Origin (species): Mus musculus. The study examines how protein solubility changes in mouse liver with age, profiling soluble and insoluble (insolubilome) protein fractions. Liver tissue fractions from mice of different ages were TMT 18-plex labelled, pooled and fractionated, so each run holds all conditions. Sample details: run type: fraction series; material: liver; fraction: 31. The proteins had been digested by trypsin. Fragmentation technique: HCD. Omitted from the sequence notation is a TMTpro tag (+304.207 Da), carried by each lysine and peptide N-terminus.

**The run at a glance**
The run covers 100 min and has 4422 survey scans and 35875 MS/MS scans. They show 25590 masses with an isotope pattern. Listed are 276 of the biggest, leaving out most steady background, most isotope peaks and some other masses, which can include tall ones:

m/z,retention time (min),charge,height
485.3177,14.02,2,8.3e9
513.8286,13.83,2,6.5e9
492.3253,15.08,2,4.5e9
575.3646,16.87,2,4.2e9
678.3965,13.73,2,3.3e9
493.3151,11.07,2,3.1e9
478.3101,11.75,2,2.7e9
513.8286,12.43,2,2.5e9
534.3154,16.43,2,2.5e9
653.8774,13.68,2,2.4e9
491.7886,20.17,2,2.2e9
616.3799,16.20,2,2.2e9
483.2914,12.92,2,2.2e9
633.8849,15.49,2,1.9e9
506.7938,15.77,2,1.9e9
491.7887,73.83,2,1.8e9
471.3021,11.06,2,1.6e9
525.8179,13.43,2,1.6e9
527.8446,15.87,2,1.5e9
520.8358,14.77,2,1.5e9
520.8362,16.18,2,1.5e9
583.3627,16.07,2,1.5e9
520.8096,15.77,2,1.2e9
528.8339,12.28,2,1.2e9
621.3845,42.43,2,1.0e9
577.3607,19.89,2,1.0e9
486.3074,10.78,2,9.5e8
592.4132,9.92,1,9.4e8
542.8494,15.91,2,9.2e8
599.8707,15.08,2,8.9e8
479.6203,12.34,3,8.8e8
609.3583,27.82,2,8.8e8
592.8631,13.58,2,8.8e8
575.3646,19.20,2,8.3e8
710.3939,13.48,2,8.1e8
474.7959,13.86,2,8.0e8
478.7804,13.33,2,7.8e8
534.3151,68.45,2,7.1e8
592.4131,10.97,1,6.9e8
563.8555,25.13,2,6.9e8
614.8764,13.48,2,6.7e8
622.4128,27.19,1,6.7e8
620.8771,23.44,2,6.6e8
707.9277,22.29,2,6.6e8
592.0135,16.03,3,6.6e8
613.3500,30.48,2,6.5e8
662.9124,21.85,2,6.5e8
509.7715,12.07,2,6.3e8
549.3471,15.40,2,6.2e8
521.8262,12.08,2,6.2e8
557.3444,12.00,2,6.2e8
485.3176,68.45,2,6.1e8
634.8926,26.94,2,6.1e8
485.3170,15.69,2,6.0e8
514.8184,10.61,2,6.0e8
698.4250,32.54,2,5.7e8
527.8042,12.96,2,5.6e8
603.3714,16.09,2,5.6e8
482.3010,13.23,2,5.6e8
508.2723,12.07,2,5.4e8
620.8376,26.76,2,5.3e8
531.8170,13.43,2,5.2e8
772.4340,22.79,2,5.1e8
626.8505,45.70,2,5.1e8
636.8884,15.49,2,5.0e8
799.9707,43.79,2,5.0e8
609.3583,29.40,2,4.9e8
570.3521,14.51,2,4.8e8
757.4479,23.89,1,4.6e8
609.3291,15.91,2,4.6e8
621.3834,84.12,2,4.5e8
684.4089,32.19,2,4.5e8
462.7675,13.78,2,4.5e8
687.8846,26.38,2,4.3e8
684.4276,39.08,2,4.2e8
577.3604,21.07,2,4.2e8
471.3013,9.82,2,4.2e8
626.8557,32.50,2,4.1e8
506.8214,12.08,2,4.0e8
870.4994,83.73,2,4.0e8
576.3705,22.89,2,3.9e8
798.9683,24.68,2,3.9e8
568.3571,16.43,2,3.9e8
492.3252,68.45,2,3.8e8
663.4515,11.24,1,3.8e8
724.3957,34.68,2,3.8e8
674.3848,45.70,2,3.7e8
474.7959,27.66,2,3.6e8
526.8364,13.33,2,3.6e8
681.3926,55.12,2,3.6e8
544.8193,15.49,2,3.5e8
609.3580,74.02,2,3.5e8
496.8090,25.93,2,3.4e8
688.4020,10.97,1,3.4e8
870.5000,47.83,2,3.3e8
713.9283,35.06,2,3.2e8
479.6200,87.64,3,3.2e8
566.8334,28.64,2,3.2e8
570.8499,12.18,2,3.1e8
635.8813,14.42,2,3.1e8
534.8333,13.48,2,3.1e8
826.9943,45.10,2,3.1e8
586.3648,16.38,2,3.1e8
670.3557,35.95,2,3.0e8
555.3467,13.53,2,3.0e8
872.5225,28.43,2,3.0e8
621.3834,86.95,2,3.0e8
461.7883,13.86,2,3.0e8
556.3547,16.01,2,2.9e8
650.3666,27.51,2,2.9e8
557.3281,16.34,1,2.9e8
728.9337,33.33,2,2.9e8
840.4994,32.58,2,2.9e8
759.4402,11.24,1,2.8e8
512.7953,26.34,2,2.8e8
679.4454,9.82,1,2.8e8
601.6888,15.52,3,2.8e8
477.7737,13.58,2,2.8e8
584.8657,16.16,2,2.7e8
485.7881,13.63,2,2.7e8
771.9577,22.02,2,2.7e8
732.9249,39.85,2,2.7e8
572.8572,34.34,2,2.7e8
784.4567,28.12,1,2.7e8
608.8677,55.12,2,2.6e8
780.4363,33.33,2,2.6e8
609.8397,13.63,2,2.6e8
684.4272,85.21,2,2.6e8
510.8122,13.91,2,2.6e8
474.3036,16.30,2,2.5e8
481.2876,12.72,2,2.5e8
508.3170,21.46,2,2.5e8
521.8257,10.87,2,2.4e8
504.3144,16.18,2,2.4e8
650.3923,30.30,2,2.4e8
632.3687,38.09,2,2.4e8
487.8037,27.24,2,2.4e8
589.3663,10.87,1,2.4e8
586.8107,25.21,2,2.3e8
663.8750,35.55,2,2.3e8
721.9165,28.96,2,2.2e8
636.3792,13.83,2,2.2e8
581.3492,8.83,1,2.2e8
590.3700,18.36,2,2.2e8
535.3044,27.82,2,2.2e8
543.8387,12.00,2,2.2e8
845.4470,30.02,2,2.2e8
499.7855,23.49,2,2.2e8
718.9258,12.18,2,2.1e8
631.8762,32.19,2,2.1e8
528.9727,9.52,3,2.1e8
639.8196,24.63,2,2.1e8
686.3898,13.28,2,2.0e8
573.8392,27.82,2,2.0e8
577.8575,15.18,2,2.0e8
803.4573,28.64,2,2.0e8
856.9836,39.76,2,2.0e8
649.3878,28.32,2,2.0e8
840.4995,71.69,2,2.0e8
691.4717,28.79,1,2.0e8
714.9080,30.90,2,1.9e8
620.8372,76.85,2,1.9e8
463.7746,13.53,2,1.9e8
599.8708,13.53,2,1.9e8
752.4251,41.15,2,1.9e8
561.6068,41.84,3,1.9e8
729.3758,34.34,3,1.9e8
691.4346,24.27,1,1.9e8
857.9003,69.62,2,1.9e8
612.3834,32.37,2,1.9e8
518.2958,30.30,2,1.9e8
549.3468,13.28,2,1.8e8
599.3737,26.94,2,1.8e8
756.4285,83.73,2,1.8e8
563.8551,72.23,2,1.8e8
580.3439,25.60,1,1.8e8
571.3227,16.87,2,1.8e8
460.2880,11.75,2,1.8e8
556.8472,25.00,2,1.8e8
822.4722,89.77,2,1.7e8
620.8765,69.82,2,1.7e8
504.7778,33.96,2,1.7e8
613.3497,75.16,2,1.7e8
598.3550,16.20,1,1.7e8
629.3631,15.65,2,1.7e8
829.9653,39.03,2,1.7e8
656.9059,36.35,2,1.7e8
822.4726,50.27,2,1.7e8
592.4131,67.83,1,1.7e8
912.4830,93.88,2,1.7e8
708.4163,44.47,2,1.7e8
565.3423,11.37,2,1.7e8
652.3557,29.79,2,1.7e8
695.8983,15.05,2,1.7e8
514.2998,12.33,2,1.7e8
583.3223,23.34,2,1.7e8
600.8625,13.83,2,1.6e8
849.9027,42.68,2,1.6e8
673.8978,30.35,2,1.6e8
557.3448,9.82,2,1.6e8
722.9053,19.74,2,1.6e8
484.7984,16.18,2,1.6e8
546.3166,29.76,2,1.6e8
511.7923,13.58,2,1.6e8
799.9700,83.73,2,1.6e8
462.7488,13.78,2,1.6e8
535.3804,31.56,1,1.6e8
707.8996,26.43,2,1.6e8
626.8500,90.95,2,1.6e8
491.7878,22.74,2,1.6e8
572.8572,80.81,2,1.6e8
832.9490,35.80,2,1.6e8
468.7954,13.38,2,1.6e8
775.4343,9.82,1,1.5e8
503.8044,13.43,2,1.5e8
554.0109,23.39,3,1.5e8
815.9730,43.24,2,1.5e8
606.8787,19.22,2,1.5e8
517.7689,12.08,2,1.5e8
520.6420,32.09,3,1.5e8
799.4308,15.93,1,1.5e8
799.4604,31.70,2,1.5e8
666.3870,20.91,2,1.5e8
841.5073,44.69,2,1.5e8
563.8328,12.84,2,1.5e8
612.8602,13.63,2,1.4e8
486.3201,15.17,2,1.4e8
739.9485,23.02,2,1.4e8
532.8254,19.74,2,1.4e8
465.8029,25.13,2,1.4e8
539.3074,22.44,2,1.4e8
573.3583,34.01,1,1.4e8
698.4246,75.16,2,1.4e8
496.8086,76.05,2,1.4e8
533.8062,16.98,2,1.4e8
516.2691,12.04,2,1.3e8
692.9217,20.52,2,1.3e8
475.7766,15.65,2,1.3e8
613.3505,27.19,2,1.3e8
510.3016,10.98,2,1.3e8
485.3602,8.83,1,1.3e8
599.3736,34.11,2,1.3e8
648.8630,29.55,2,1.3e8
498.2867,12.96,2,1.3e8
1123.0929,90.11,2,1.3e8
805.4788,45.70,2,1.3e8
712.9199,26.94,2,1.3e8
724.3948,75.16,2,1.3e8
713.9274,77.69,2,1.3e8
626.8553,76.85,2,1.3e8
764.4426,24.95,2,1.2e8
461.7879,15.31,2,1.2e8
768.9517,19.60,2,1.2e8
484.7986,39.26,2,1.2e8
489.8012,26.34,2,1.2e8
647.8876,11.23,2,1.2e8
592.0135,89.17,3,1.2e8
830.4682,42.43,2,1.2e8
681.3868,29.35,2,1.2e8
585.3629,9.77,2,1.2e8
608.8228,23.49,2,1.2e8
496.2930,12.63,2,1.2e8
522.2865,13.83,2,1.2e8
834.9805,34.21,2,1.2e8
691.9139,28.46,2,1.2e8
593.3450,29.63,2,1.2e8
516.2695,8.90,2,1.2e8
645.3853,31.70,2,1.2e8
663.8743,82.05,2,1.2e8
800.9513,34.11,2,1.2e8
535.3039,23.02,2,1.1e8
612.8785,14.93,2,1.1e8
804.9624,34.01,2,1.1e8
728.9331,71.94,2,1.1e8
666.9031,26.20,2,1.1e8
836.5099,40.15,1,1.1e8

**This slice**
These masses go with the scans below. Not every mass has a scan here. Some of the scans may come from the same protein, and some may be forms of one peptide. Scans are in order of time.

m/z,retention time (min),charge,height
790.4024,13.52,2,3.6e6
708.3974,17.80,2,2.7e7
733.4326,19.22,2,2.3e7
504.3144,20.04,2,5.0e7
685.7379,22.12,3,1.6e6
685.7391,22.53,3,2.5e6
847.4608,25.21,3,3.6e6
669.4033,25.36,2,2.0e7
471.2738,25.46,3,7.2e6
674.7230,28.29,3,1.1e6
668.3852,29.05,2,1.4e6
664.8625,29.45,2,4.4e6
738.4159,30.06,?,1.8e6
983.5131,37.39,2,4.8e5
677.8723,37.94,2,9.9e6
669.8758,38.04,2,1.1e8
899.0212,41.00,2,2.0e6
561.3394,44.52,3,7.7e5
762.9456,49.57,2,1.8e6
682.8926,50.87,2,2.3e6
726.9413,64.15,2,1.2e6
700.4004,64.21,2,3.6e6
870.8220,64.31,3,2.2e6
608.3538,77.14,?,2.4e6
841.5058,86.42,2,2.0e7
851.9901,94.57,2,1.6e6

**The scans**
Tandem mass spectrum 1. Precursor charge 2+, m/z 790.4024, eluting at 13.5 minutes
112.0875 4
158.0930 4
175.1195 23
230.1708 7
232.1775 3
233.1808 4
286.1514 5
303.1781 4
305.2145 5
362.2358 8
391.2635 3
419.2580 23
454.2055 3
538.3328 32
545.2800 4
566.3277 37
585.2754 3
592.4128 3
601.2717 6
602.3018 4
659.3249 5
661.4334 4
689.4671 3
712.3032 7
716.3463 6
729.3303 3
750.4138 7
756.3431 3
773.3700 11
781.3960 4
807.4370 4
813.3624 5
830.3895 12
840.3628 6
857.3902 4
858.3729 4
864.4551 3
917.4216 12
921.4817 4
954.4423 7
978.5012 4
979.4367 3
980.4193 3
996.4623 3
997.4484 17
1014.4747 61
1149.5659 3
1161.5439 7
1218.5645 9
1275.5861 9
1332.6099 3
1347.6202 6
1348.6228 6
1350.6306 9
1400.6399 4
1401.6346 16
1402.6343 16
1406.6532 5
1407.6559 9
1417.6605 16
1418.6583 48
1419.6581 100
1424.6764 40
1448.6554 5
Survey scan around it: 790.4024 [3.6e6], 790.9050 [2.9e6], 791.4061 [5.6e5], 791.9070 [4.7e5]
Assigned peaks:
112.0875	imm(R-NH3)
158.0930	y1-NH3+
175.1195	y1+
286.1514	y2-NH3+
303.1781	y2+
305.2145	intact tag
362.2358	b1+
391.2635	a2+
419.2580	b2+
538.3328	a3+
545.2800	y5+
566.3277	b3+
585.2754	y6-NH3+
601.2717	y14-NH3++
602.3018	y6+
659.3249	y7+
716.3463	y8+
750.4138	b5+
756.3431	y9-NH3+
773.3700	y9+
781.3960	parent-H2O++
807.4370	b6+
813.3624	y10-NH3+
830.3895	y10+
864.4551	b7+
917.4216	y11+
921.4817	b8+
978.5012	b9+
996.4623	y12-H2O+
997.4484	y12-NH3+
1014.4747	y12+
1149.5659	b12+
1161.5439	y13+
1218.5645	y14+
Candidate: GGFPSGGGGGGGQQR
Certainty: 0.99

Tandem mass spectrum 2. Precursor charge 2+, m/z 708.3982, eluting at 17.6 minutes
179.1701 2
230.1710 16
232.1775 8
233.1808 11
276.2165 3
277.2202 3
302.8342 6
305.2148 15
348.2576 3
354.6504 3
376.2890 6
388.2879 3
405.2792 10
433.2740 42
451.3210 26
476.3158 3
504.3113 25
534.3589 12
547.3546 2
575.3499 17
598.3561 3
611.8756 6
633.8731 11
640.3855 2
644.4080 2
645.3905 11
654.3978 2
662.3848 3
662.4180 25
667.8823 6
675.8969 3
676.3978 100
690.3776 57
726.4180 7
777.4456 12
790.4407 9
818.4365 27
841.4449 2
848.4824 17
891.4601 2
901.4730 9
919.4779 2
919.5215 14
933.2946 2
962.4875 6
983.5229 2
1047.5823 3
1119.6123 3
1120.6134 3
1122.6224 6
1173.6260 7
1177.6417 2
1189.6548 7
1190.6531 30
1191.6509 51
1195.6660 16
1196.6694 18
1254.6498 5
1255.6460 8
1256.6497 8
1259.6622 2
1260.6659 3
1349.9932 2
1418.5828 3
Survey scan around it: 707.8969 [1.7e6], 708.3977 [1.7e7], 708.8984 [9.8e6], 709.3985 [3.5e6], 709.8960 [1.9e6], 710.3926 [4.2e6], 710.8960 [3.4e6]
Assigned peaks:
305.2148	intact tag
405.2792	a1+
433.2740	b1+
451.3210	y1+
476.3158	a2+
504.3113	b2+
534.3589	y2-CH4SO+
547.3546	a3+
575.3499	b3+
598.3561	y2+
662.3848	a4+
662.4180	y3-CH4SO+
676.3978	parent-CH4SO++
690.3776	b4+
726.4180	y3+
777.4456	y4-CH4SO+
790.4407	a5+
818.4365	b5+
841.4449	y4+
848.4824	y5-CH4SO+
901.4730	b6-CH4SO+
919.5215	y6-CH4SO+
983.5229	y6+
Candidate: QAADQM[Oxidation]K
Certainty: 0.99

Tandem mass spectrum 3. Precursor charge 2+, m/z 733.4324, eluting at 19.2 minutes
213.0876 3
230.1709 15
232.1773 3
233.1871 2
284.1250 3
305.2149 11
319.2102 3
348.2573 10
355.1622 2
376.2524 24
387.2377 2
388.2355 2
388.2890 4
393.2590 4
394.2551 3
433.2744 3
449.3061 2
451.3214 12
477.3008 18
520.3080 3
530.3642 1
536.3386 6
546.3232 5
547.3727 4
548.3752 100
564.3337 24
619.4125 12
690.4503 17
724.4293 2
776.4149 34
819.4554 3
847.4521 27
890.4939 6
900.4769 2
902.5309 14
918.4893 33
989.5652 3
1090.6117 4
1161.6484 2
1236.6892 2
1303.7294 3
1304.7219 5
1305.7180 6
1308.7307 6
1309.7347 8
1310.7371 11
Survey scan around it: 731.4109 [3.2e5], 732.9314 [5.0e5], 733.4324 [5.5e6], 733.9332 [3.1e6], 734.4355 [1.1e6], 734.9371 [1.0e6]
Assigned peaks:
213.0876	int. PD
284.1250	int. PDA
305.2149	intact tag
348.2573	a1+
355.1622	int. PDAA
376.2524	b1+
449.3061	a2+
451.3214	y1+
477.3008	b2+
530.3642	y2-H2O+
536.3386	a3+
546.3232	b3-H2O+
548.3752	y2+
564.3337	b3+
619.4125	y3+
690.4503	y4+
724.4293	parent-H2O++
776.4149	b5+
819.4554	a6+
847.4521	b6+
890.4939	a7+
900.4769	b7-H2O+
902.5309	y6+
918.4893	b7+
989.5652	y7+
1090.6117	y8+
Candidate: ATSPDAAPK
Certainty: 0.99

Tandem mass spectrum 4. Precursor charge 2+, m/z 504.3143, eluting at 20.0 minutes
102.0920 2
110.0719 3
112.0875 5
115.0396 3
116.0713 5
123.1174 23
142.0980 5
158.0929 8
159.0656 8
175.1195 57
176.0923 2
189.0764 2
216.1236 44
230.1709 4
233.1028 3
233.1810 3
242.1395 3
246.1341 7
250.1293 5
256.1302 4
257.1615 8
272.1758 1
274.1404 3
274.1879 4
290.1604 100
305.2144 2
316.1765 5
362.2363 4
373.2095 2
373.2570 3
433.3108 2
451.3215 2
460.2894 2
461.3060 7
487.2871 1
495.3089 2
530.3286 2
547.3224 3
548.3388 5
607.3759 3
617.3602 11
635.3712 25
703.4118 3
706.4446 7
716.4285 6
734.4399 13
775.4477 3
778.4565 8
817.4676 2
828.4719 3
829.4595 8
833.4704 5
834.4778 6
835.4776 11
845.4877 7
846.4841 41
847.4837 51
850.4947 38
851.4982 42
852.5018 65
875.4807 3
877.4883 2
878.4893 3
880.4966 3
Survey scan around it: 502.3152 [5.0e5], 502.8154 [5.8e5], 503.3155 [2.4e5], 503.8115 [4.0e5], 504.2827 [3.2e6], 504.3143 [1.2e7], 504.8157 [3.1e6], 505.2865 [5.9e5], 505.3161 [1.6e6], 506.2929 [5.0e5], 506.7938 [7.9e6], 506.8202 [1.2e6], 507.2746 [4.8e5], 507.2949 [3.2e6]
Assigned peaks:
112.0875	imm(R-NH3)
158.0929	y1-NH3+
175.1195	y1+
256.1302	int. VSS-H2O
257.1615	y2-NH3+
274.1404	int. VSS
274.1879	y2+
305.2144	intact tag
362.2363	b1+
373.2095	int. VSSV
373.2570	y3+
433.3108	a2+
460.2894	y4+
461.3060	b2+
495.3089	parent-H2O++
530.3286	b3-H2O+
547.3224	y5+
548.3388	b3+
607.3759	a4+
617.3602	b4-H2O+
635.3712	b4+
706.4446	a5+
716.4285	b5-H2O+
734.4399	b5+
Candidate: GVSSVVR
Certainty: 0.99

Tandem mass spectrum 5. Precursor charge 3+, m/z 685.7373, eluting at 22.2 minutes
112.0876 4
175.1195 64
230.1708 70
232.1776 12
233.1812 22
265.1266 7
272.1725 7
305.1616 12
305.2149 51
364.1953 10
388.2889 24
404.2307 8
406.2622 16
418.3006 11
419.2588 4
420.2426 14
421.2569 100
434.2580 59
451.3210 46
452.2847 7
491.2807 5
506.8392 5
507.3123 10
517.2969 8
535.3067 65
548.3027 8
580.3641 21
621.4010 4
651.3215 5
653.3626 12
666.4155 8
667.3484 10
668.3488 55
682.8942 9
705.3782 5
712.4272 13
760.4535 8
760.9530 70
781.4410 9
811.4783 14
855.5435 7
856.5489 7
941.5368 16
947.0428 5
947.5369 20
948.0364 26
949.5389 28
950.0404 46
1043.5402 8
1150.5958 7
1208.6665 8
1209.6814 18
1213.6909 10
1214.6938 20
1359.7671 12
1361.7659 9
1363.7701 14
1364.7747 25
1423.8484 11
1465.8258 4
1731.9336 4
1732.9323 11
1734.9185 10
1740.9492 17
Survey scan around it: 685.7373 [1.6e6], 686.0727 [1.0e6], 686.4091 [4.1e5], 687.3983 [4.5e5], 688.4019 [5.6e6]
Assigned peaks:
305.2149	intact tag
406.2622	a1+
434.2580	b1+
451.3210	y1+
506.8392	y3++
507.3123	a2+
517.2969	b2-H2O+
535.3067	b2+
580.3641	y2+
712.4272	y7++
760.9530	y8++
811.4783	y9++
941.5368	int. PPANEK
1043.5402	b7+
1423.8484	y7+
Candidate: ETPPANEKEK
Certainty: 0.99

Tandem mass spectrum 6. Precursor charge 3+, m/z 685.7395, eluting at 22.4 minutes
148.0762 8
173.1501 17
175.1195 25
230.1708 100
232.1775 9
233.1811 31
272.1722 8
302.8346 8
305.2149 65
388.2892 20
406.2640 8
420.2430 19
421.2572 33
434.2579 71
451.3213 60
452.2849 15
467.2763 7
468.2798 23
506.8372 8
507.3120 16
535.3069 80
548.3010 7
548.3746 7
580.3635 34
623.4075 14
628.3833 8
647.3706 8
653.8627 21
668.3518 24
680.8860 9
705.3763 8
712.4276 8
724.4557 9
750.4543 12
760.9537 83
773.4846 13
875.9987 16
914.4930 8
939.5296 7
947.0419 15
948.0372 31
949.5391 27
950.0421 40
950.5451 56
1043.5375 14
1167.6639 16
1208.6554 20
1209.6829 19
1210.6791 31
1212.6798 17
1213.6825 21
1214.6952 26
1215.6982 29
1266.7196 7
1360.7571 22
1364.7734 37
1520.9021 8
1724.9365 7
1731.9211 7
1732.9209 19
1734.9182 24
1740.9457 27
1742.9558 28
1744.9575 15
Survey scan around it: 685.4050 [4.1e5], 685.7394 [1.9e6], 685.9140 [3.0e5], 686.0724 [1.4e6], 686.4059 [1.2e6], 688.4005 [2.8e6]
The same precursor as scan 5 and at about the same time. Shared peaks include scan 5's b1+, b2+, b7+, y1+, y2+, y3++, y7++ and y8++.
Assigned peaks:
305.2149	intact tag
406.2640	a1+
434.2579	b1+
451.3213	y1+
506.8372	y3++
507.3120	a2+
535.3069	b2+
580.3635	y2+
628.3833	y5++
712.4276	y7++
760.9537	y8++
914.4930	b6+
1043.5375	b7+
1520.9021	y8+
Candidate: ETPPANEKEK
Certainty: 0.99

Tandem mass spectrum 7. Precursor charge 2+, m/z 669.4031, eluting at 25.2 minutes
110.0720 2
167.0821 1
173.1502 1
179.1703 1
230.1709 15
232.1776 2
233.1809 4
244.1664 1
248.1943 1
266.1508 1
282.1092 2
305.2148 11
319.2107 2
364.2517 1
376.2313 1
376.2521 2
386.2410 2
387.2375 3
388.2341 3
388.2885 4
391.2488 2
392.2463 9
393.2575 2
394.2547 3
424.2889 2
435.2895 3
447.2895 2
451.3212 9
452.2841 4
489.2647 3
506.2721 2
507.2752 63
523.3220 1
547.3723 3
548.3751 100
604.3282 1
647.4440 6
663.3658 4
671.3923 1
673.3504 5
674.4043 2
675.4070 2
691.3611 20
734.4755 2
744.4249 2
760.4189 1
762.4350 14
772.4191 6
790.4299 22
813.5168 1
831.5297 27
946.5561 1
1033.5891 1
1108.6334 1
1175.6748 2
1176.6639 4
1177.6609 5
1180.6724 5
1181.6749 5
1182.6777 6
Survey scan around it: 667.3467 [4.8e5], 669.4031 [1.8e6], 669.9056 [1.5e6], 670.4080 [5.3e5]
Assigned peaks:
305.2148	intact tag
364.2517	a1+
392.2463	b1+
451.3212	y1+
489.2647	b2-H2O+
507.2752	b2+
548.3751	y2+
604.3282	b3+
647.4440	y3+
663.3658	a4+
673.3504	b4-H2O+
691.3611	b4+
734.4755	y4+
762.4350	a5+
772.4191	b5-H2O+
790.4299	b5+
813.5168	y5-H2O+
831.5297	y5+
946.5561	y6+
Candidate: SDPSVPK
Certainty: 0.99

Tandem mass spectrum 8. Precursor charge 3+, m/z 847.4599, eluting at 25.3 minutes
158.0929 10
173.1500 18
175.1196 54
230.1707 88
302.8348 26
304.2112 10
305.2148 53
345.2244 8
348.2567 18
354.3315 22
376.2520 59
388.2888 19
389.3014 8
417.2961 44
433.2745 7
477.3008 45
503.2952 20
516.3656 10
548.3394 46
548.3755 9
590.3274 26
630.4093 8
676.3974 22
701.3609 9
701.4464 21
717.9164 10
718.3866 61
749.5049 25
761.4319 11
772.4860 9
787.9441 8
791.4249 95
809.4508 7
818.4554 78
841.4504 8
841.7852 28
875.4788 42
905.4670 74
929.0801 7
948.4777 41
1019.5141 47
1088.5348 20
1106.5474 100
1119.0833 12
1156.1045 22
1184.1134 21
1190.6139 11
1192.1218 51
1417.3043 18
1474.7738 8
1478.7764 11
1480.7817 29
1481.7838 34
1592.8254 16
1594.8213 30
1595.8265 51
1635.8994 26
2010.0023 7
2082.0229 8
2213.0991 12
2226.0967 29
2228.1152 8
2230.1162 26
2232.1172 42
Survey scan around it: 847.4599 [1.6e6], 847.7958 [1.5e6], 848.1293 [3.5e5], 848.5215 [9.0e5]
Assigned peaks:
158.0929	y1-NH3+
175.1196	y1+
305.2148	intact tag
345.2244	y3+
348.2567	a1+
376.2520	b1+
477.3008	b2+
503.2952	y5+
548.3394	b3+
590.3274	y6+
676.3974	b4+
701.3609	y7-NH3+
717.9164	b8++
718.3866	y7+
761.4319	b9++
787.9441	b10-H2O++
791.4249	b5+
809.4508	y13-H2O++
818.4554	y13++
841.4504	parent-H2O+++
841.7852	parent-NH3+++
875.4788	y14++
905.4670	b6+
948.4777	y9+
1019.5141	y10+
1088.5348	y11-H2O+
1106.5474	y11+
1635.8994	y13+
Candidate: ATAQDNPKSATEQSGTGIR
Certainty: 0.99

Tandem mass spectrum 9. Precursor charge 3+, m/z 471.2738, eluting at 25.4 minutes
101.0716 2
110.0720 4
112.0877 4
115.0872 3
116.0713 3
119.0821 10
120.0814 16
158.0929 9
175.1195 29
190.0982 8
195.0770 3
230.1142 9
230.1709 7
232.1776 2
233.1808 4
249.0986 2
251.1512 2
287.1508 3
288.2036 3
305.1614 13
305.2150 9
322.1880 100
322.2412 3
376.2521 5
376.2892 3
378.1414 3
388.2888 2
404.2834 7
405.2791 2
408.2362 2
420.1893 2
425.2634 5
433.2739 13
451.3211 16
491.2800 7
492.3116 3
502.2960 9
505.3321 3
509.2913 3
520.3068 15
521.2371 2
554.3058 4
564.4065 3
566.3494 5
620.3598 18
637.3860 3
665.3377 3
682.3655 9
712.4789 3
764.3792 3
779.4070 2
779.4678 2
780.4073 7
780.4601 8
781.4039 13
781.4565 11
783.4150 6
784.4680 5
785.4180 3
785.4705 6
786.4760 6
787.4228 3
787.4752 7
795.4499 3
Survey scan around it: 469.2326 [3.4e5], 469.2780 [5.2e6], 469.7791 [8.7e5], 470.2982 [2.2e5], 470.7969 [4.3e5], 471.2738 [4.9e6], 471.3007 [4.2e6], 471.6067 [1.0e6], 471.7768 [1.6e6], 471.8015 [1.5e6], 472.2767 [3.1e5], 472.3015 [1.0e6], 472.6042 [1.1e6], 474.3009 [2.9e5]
Assigned peaks:
101.0716	imm(Q)
110.0720	imm(H)
112.0877	imm(R-NH3)
158.0929	y1-NH3+
175.1195	y1+
288.2036	y2+
305.2150	intact tag
405.2791	a1+
408.2362	y3-NH3+
425.2634	y3+
433.2739	b1+
492.3116	a2+
502.2960	b2-H2O+
520.3068	b2+
554.3058	y4+
665.3377	y5-NH3+
682.3655	y5+
795.4499	y6+
Candidate: QSPLQEHLR
Certainty: 0.99

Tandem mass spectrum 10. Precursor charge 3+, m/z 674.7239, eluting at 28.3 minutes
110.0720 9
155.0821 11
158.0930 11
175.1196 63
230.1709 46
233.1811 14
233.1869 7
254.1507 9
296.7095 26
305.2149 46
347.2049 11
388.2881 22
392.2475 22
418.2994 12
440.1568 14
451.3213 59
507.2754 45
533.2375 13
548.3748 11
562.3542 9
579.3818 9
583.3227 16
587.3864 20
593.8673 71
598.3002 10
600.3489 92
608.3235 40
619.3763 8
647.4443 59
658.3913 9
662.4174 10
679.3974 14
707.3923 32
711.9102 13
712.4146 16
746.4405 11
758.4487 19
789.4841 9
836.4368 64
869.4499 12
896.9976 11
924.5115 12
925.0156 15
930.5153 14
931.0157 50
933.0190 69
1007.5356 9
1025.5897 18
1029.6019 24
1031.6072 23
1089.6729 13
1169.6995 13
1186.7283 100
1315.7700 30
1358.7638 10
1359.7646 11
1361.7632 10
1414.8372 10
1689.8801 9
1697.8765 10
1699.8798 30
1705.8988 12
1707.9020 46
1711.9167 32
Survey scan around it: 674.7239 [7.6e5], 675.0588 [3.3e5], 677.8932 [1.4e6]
Assigned peaks:
155.0821	int. PG
158.0930	y1-NH3+
175.1196	y1+
254.1507	int. PGV
305.2149	intact tag
347.2049	y3+
392.2475	b1+
507.2754	b2+
583.3227	y6-NH3+
587.3864	int. PGK
593.8673	y9++
600.3489	y6+
608.3235	b3+
658.3913	y10++
679.3974	a4+
707.3923	b4+
711.9102	b8++
712.4146	b8++ isotope
758.4487	y12++
836.4368	b5+
1089.6729	y8+
1169.6995	y9-NH3+
1186.7283	y9+
1315.7700	y10+
1414.8372	y11+
Candidate: SDTVEPGKPGVATR
Certainty: 0.99

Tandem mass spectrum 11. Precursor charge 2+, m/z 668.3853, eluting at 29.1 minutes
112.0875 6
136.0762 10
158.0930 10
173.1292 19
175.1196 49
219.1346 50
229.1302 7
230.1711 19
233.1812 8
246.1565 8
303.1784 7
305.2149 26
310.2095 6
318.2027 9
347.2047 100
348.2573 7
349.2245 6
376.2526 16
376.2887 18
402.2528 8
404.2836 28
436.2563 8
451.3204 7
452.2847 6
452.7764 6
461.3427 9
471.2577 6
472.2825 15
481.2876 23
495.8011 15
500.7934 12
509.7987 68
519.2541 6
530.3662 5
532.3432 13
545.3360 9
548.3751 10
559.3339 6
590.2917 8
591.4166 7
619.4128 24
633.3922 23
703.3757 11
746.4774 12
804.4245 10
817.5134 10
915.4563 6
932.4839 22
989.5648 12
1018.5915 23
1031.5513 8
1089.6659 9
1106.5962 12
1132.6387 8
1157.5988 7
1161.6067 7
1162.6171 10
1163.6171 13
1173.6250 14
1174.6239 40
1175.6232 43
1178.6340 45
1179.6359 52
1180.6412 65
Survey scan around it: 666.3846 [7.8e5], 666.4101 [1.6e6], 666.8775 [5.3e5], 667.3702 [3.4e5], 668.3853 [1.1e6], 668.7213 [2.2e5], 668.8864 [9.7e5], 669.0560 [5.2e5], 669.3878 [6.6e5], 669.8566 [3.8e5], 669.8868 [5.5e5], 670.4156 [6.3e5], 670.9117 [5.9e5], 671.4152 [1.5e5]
Assigned peaks:
112.0875	imm(R-NH3)
158.0930	y1-NH3+
175.1196	y1+
229.1302	y2-NH3+
246.1565	y2+
305.2149	intact tag
347.2047	y3+
376.2887	a1+
404.2836	b1+
519.2541	y5+
532.3432	b2+
590.2917	y6+
633.3922	b3+
703.3757	y7+
746.4774	b4+
804.4245	y8+
817.5134	b5+
915.4563	y9-NH3+
932.4839	y9+
989.5648	b7+
Candidate: VQTLAGDTAR
Certainty: 0.99

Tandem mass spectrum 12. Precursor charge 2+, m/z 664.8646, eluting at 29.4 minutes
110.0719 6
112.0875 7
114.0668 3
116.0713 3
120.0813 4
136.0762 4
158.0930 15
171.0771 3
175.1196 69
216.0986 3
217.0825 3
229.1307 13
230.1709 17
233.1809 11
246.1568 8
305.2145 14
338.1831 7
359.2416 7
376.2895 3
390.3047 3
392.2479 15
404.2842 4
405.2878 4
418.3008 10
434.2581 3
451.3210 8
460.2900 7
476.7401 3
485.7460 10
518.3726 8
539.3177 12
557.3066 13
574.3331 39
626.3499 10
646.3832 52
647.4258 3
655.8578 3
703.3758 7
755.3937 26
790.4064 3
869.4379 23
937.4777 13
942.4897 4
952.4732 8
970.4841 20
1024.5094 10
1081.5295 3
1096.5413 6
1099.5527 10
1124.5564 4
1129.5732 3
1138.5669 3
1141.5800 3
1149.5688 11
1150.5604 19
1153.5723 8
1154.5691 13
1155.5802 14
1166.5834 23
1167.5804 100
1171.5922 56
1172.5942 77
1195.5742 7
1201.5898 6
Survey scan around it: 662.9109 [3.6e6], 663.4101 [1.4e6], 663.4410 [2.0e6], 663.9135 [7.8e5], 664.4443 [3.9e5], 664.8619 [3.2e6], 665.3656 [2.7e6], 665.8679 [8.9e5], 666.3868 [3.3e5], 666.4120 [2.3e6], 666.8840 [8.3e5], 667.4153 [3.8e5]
Assigned peaks:
112.0875	imm(R-NH3)
120.0813	imm(F)
158.0930	y1-NH3+
175.1196	y1+
229.1307	y2-NH3+
246.1568	y2+
305.2145	intact tag
359.2416	y3+
392.2479	b1+
460.2900	y4+
539.3177	b2+
557.3066	y5-NH3+
574.3331	y5+
626.3499	b3+
655.8578	parent-H2O++
703.3758	y6+
755.3937	b4+
790.4064	y7+
869.4379	b5+
937.4777	y8+
942.4897	a6+
952.4732	b6-H2O+
970.4841	b6+
Candidate: SFSENTLAR
Certainty: 0.99

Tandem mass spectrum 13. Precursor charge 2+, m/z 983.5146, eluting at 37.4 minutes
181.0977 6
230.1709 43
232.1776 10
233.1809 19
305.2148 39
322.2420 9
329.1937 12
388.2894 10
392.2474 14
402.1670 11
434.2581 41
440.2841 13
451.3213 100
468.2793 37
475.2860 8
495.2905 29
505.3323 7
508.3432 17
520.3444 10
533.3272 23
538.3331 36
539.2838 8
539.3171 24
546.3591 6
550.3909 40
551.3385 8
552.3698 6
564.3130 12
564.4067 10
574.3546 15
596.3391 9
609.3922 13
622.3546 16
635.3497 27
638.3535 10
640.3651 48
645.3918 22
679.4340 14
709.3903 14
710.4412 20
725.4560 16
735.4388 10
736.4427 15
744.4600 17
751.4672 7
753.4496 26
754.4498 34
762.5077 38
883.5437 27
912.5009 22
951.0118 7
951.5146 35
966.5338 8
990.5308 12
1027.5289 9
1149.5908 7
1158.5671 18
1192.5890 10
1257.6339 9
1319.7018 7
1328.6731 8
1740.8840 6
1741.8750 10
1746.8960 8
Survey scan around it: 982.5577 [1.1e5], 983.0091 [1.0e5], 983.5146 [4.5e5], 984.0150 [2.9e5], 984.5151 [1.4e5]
Assigned peaks:
305.2148	intact tag
392.2474	b1+
451.3213	y1+
475.2860	b2-CH4SO+
508.3432	y2+
539.2838	b2+
574.3546	b3-CH4SO+
609.3922	y3+
638.3535	b3+
645.3918	b4-CH4SO+
709.3903	b4+
710.4412	y4+
744.4600	b5-CH4SO+
912.5009	y6+
951.5146	parent-CH4SO++
990.5308	b7-CH4SO+
1027.5289	y7+
1158.5671	y8+
1192.5890	b9-CH4SO+
1257.6339	y9+
1328.6731	y10+
Candidate: SM[Oxidation]VAVMDSDTTGK
Certainty: 0.99

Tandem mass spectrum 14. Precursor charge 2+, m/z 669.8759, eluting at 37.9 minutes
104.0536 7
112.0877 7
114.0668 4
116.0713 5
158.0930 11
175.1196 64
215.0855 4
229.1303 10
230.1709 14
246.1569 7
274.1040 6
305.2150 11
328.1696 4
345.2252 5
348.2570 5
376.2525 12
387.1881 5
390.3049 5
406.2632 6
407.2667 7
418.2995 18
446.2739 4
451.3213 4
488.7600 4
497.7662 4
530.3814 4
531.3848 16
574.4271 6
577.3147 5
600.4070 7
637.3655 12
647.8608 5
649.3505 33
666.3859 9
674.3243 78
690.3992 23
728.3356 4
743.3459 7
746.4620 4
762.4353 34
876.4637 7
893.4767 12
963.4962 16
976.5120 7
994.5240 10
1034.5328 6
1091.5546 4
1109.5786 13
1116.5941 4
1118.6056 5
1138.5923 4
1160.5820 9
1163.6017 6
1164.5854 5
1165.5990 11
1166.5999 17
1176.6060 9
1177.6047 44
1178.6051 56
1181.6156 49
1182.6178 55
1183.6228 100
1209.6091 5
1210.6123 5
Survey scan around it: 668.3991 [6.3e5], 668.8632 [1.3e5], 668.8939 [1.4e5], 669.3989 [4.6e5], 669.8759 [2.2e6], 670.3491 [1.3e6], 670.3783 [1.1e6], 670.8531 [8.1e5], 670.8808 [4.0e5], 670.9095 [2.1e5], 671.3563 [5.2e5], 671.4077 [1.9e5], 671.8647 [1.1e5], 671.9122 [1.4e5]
Assigned peaks:
104.0536	imm(M)
112.0877	imm(R-NH3)
158.0930	y1-NH3+
175.1196	y1+
229.1303	y2-NH3+
246.1569	y2+
274.1040	int. SGE
305.2150	intact tag
345.2252	y3+
348.2570	a1+
376.2525	b1+
387.1881	int. SGEL
446.2739	y4+
577.3147	y5+
649.3505	b4+
690.3992	y6+
762.4353	b5+
876.4637	y8+
893.4767	b6+
963.4962	y9+
976.5120	b7-H2O+
994.5240	b7+
Candidate: ASGELMTVAR
Certainty: 0.99

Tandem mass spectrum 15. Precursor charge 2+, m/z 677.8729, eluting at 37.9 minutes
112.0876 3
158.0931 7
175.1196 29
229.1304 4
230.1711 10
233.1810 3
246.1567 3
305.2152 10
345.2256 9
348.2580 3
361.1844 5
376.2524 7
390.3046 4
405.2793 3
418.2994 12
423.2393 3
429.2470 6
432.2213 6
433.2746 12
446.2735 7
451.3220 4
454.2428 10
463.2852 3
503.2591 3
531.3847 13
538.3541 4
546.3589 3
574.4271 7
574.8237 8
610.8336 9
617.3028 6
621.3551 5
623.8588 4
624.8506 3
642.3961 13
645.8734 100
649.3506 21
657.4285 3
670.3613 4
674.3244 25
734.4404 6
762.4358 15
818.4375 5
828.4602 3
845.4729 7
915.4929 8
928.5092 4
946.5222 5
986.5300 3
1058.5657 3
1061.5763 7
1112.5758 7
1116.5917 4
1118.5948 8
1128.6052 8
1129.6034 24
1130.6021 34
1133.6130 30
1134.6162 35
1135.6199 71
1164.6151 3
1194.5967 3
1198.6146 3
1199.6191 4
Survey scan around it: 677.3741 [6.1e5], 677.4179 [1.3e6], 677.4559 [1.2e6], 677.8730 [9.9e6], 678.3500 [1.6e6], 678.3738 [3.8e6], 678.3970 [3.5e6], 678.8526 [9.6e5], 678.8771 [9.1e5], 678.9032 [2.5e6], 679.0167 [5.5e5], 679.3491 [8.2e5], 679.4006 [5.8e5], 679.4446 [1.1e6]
Compared with scan 14, the neutral mass is about 15.99 Da heavier. The peaks in common include that scan's b1+, b4+, b5+, y1+, y2+, y3+ and y4+.
Assigned peaks:
112.0876	imm(R-NH3)
158.0931	y1-NH3+
175.1196	y1+
229.1304	y2-NH3+
246.1567	y2+
305.2152	intact tag
345.2256	y3+
348.2580	a1+
376.2524	b1+
429.2470	y4-NH3+
446.2735	y4+
463.2852	b2+
621.3551	a4+
642.3961	y6-CH4SO+
645.8734	parent-CH4SO++
649.3506	b4+
734.4404	a5+
762.4358	b5+
828.4602	y8-CH4SO+
845.4729	b6-CH4SO+
915.4929	y9-CH4SO+
946.5222	b7-CH4SO+
Candidate: ASGELM[Oxidation]TVAR
Certainty: 0.99

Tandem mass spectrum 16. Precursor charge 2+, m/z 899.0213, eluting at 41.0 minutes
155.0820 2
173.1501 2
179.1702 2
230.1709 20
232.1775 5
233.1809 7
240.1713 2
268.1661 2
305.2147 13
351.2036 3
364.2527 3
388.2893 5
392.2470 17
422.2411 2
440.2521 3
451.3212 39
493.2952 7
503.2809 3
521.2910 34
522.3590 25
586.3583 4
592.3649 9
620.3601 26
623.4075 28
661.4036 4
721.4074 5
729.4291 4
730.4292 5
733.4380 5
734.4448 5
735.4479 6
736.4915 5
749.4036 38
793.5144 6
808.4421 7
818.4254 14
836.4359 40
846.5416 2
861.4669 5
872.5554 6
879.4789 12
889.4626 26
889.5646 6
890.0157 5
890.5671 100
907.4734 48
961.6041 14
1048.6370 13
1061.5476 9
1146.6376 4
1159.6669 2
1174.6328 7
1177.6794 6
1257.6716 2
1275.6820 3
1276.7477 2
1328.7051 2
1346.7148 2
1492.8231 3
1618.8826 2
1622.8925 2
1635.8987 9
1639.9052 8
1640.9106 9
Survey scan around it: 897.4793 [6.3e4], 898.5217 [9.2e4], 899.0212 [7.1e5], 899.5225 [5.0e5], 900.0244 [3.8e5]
Assigned peaks:
155.0820	int. PG
268.1661	int. PGL
305.2147	intact tag
364.2527	a1+
392.2470	b1+
440.2521	int. PGLTA
451.3212	y1+
493.2952	a2+
503.2809	b2-H2O+
521.2910	b2+
522.3590	y2+
592.3649	a3+
620.3601	b3+
623.4075	y3+
721.4074	a4+
736.4915	y4+
749.4036	b4+
793.5144	y5+
808.4421	a5+
818.4254	b5-H2O+
836.4359	b5+
872.5554	y6-H2O+
879.4789	a6+
889.4626	b6-H2O+
890.0157	parent-H2O++
890.5671	y6+
907.4734	b6+
961.6041	y7+
1048.6370	y8+
1061.5476	b8+
1146.6376	a9+
1159.6669	y9-H2O+
1174.6328	b9+
1177.6794	y9+
1257.6716	b10-H2O+
1275.6820	b10+
1276.7477	y10+
1328.7051	b11-H2O+
1346.7148	b11+
Candidate: SEVESAPGLTAK
Certainty: 0.99

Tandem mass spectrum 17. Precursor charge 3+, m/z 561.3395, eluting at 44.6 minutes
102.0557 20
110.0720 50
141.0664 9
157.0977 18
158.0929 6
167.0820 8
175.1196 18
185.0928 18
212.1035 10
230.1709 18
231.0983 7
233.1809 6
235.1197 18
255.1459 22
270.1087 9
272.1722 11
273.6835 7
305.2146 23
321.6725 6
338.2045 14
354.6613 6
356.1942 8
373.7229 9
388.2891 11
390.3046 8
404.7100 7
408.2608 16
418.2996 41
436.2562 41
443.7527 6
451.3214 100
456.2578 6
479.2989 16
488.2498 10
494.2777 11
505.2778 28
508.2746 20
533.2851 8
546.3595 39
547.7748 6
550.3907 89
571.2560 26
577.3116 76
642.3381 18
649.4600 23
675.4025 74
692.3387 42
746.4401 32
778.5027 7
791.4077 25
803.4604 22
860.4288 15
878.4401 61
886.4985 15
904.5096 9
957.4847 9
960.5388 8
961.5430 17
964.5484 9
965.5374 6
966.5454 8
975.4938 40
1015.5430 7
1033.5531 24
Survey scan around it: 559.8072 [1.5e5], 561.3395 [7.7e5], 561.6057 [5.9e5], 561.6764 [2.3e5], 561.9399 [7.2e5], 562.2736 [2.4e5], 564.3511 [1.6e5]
Assigned peaks:
102.0557	imm(E)
305.2146	intact tag
390.3046	a1+
418.2996	b1+
451.3214	y1+
546.3595	b2+
550.3907	y2+
649.4600	y3+
675.4025	b3+
746.4401	b4+
778.5027	y4+
803.4604	b5+
886.4985	b6-H2O+
904.5096	b6+
1015.5430	b7-H2O+
1033.5531	b7+
Candidate: IQEAGTEVVK
Certainty: 0.99

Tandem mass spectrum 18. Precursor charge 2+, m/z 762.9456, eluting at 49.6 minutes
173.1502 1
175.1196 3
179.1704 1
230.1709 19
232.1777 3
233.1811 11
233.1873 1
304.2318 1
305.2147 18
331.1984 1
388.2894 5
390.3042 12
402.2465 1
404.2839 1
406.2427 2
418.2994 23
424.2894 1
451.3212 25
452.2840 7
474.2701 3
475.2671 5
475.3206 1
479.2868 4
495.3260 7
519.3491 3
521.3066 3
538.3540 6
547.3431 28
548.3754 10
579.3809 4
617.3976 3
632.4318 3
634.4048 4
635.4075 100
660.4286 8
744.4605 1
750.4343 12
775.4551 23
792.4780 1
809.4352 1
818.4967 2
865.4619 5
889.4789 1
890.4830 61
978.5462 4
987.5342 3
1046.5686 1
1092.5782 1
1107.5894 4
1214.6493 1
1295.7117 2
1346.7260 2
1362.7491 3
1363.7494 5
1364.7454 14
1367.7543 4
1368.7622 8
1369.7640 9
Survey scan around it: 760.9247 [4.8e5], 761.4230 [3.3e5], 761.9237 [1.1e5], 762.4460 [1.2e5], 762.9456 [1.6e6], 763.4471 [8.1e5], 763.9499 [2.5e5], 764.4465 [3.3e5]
Assigned peaks:
305.2147	intact tag
390.3042	a1+
418.2994	b1+
451.3212	y1+
519.3491	a2+
538.3540	y2+
547.3431	b2+
617.3976	y3-H2O+
632.4318	a3+
635.4075	y3+
660.4286	b3+
750.4343	y4+
775.4551	b4+
865.4619	y5+
890.4830	b5+
978.5462	y6+
987.5342	b6+
1107.5894	y7+
Candidate: LELDDPSK
Certainty: 0.99

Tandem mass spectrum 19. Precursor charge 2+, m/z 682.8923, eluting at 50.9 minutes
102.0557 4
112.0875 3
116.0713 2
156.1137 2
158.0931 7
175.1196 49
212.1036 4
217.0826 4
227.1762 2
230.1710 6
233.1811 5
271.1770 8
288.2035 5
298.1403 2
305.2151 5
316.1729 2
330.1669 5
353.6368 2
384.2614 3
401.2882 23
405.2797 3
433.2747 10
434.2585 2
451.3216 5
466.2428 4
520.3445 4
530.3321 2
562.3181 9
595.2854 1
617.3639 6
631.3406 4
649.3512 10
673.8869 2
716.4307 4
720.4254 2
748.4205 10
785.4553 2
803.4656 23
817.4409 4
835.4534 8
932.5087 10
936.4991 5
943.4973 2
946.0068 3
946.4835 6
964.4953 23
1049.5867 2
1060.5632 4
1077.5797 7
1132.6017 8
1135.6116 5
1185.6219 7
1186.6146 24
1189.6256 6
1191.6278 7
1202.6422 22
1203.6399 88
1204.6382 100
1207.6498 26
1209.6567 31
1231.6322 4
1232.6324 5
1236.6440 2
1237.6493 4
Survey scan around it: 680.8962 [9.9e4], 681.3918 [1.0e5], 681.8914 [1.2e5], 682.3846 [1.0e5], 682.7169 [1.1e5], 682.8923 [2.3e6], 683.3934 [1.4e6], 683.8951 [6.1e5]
Assigned peaks:
102.0557	imm(E)
112.0875	imm(R-NH3)
158.0931	y1-NH3+
175.1196	y1+
271.1770	y2-NH3+
288.2035	y2+
305.2151	intact tag
330.1669	int. SEL
384.2614	y3-NH3+
401.2882	y3+
405.2797	a1+
433.2747	b1+
530.3321	y4+
562.3181	b2+
617.3639	y5+
631.3406	b3-H2O+
649.3512	b3+
673.8869	parent-H2O++
716.4307	y6+
720.4254	a4+
748.4205	b4+
785.4553	y7-H2O+
803.4656	y7+
817.4409	b5-H2O+
835.4534	b5+
932.5087	y8+
936.4991	a6+
946.4835	b6-H2O+
964.4953	b6+
1049.5867	a7+
1077.5797	b7+
Candidate: QESVSELLR
Certainty: 0.99

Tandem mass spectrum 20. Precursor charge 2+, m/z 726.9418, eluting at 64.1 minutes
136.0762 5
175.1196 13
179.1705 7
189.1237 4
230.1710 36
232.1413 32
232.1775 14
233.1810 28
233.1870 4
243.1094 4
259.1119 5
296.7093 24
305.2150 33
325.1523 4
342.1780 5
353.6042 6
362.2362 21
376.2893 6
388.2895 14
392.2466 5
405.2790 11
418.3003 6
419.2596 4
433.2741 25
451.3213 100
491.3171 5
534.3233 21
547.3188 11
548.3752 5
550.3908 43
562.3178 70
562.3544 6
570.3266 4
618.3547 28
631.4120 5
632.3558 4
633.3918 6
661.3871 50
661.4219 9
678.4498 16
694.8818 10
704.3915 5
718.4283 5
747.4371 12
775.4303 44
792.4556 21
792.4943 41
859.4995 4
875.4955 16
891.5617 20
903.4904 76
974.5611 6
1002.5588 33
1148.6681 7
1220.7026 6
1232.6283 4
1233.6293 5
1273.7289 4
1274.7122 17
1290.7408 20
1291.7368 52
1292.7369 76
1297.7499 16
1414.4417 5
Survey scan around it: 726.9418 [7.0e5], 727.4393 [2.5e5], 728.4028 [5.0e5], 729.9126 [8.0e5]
Assigned peaks:
243.1094	int. NQ
305.2150	intact tag
342.1780	int. VNQ
362.2362	b1+
405.2790	a2+
433.2741	b2+
451.3213	y1+
534.3233	a3+
550.3908	y2+
562.3178	b3+
633.3918	a4+
661.3871	b4+
661.4219	y3-NH3+
678.4498	y3+
718.4283	parent-NH3++
747.4371	a5+
775.4303	b5+
792.4943	y4+
875.4955	a6+
891.5617	y5+
903.4904	b6+
974.5611	a7+
1002.5588	b7+
Candidate: GAEVNQVK
Certainty: 0.99

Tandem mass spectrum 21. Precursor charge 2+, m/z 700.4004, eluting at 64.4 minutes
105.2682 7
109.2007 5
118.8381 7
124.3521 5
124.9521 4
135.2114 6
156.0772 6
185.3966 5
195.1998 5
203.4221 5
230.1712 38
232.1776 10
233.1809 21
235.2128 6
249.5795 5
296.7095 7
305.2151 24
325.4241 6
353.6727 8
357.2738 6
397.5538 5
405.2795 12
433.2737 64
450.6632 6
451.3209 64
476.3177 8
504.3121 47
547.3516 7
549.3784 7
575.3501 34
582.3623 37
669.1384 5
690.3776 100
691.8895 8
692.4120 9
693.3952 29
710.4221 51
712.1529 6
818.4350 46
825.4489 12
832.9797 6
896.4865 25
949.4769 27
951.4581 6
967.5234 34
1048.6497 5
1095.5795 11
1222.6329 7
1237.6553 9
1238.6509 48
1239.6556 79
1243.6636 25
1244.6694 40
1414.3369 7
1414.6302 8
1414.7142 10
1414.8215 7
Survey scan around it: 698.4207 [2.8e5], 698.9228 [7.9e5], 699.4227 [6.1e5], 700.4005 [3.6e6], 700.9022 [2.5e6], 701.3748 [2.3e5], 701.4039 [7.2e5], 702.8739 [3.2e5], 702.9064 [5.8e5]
Relative to scan 2, this peptide measures about 16.00 Da lighter. Shared peaks include that scan's b1+, b2+, b3+, b4+, b5+ and y1+. Shifted by that mass: that scan's y2+ to 582.3623, y3+ to 710.4221, y4+ to 825.4489, y6+ to 967.5234.
Assigned peaks:
305.2151	intact tag
405.2795	a1+
433.2737	b1+
451.3209	y1+
476.3177	a2+
504.3121	b2+
547.3516	a3+
575.3501	b3+
582.3623	y2+
690.3776	b4+
691.8895	parent-NH3++
692.4120	y3-H2O+
693.3952	y3-NH3+
710.4221	y3+
818.4350	b5+
825.4489	y4+
896.4865	y5+
949.4769	b6+
967.5234	y6+
Candidate: QAADQMK
Certainty: 0.99

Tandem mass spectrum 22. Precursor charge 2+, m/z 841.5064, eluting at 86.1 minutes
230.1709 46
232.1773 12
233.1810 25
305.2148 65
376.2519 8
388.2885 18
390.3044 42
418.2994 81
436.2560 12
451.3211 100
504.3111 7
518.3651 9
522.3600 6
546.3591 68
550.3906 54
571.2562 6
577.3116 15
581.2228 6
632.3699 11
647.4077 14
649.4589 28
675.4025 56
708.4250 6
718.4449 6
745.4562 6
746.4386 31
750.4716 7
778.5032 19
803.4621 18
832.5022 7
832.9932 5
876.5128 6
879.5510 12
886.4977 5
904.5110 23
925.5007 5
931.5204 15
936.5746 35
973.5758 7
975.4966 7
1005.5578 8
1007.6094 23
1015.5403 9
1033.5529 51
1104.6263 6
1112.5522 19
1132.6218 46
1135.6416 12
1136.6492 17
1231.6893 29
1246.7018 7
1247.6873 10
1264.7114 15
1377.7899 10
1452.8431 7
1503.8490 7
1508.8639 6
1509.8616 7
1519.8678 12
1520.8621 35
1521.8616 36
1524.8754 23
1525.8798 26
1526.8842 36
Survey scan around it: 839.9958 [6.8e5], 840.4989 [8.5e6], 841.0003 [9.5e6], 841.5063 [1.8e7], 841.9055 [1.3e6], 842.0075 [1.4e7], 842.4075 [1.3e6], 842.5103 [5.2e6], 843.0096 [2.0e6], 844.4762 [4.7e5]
The same neutral mass as scan 17, in a different charge state, but 42 min later. The peaks in common include scan 17's b4+, b5+, b6+, b7+, y1+, y2+, y3+ and y4+.
Assigned peaks:
305.2148	intact tag
390.3044	a1+
418.2994	b1+
451.3211	y1+
504.3111	y7++
518.3651	a2+
546.3591	b2+
550.3906	y2+
647.4077	a3+
649.4589	y3+
675.4025	b3+
718.4449	a4+
746.4386	b4+
778.5032	y4+
803.4621	b5+
832.5022	parent-H2O++
832.9932	parent-NH3++
876.5128	a6+
879.5510	y5+
886.4977	b6-H2O+
904.5110	b6+
936.5746	y6+
1005.5578	a7+
1007.6094	y7+
1015.5403	b7-H2O+
1033.5529	b7+
1104.6263	a8+
1132.6218	b8+
1136.6492	y8+
1231.6893	b9+
1246.7018	y9-H2O+
1247.6873	y9-NH3+
1264.7114	y9+
Candidate: IQEAGTEVVK
Certainty: 0.99

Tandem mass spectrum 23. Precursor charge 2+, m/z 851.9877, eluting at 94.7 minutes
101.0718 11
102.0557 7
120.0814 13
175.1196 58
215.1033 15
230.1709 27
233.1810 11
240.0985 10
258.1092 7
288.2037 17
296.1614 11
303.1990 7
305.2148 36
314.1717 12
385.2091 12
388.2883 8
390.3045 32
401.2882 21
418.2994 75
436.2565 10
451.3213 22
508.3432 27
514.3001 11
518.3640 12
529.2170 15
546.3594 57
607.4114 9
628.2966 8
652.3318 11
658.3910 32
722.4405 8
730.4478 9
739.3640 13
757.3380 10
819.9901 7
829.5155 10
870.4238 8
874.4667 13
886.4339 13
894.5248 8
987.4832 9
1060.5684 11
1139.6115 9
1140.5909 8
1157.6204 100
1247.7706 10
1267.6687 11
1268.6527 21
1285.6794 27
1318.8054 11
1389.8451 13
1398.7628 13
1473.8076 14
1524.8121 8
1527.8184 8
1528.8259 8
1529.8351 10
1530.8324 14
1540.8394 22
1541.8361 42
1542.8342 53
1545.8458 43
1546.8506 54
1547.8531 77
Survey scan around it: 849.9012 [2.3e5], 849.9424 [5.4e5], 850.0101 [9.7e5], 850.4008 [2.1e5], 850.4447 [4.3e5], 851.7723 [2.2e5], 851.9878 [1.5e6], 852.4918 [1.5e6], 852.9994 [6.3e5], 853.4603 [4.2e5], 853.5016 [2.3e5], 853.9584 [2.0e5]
Assigned peaks:
101.0718	imm(Q)
102.0557	imm(E)
175.1196	y1+
240.0985	int. EQ-H2O
258.1092	int. EQ
288.2037	y2+
305.2148	intact tag
390.3045	a1+
401.2882	y3+
418.2994	b1+
518.3640	a2+
546.3594	b2+
628.2966	int. PSVSEQ
658.3910	y5+
730.4478	b4+
829.5155	b5+
874.4667	y7+
1060.5684	y9+
1139.6115	y10-H2O+
1140.5909	y10-NH3+
1157.6204	y10+
1267.6687	y11-H2O+
1268.6527	y11-NH3+
1285.6794	y11+
Candidate: LQPSVSEQELLR
Certainty: 0.99

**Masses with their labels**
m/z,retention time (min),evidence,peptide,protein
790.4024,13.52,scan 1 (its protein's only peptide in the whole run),GGFPSGGGGGGGQQR,Fus (rests on one peptide)
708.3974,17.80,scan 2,QAADQM[Oxidation]K,Rdx
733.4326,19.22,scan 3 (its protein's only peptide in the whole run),ATSPDAAPK,Trim25 (rests on one peptide)
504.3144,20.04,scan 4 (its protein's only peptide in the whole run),GVSSVVR,Phkg1 (or a close relative) (rests on one peptide)
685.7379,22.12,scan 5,ETPPANEKEK,Alas1
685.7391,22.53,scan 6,ETPPANEKEK,Alas1
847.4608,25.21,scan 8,ATAQDNPKSATEQSGTGIR,Aifm1
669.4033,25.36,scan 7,SDPSVPK,Alas1
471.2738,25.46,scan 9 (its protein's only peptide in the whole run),QSPLQEHLR,Commd4 (rests on one peptide)
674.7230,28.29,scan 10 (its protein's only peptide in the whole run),SDTVEPGKPGVATR,Ripor2 (rests on one peptide)
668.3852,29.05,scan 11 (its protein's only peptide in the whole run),VQTLAGDTAR,Heatr6 (rests on one peptide)
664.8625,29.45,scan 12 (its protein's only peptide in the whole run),SFSENTLAR,F7 (rests on one peptide)
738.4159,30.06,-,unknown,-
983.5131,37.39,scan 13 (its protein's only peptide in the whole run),SM[Oxidation]VAVMDSDTTGK,Capns1 (rests on one peptide)
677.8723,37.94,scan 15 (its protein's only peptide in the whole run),ASGELM[Oxidation]TVAR,Gclc (rests on one peptide)
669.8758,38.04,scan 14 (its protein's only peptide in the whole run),ASGELMTVAR,Gclc (rests on one peptide)
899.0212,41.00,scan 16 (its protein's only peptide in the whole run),SEVESAPGLTAK,Hook2 (rests on one peptide)
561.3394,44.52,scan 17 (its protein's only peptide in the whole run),IQEAGTEVVK,Mdh2 (rests on one peptide)
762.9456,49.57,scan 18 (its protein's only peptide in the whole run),LELDDPSK,Acacb (rests on one peptide)
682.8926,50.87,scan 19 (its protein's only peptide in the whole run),QESVSELLR,Enpp1 (rests on one peptide)
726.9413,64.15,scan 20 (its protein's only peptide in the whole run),GAEVNQVK,Myo1b (rests on one peptide)
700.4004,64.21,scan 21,QAADQMK,Rdx
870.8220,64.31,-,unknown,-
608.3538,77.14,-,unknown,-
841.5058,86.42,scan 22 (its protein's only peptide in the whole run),IQEAGTEVVK,Mdh2 (rests on one peptide)
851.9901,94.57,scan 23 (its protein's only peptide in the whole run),LQPSVSEQELLR,Pex6 (rests on one peptide)

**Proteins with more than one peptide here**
- Scans 5, 6 and 7: 2 peptides of 5-aminolevulinate synthase, non-specific, mitochondrial (Alas1, Q8VC19). These scans cover residues 60-69 and 373-379 of its 642 residues.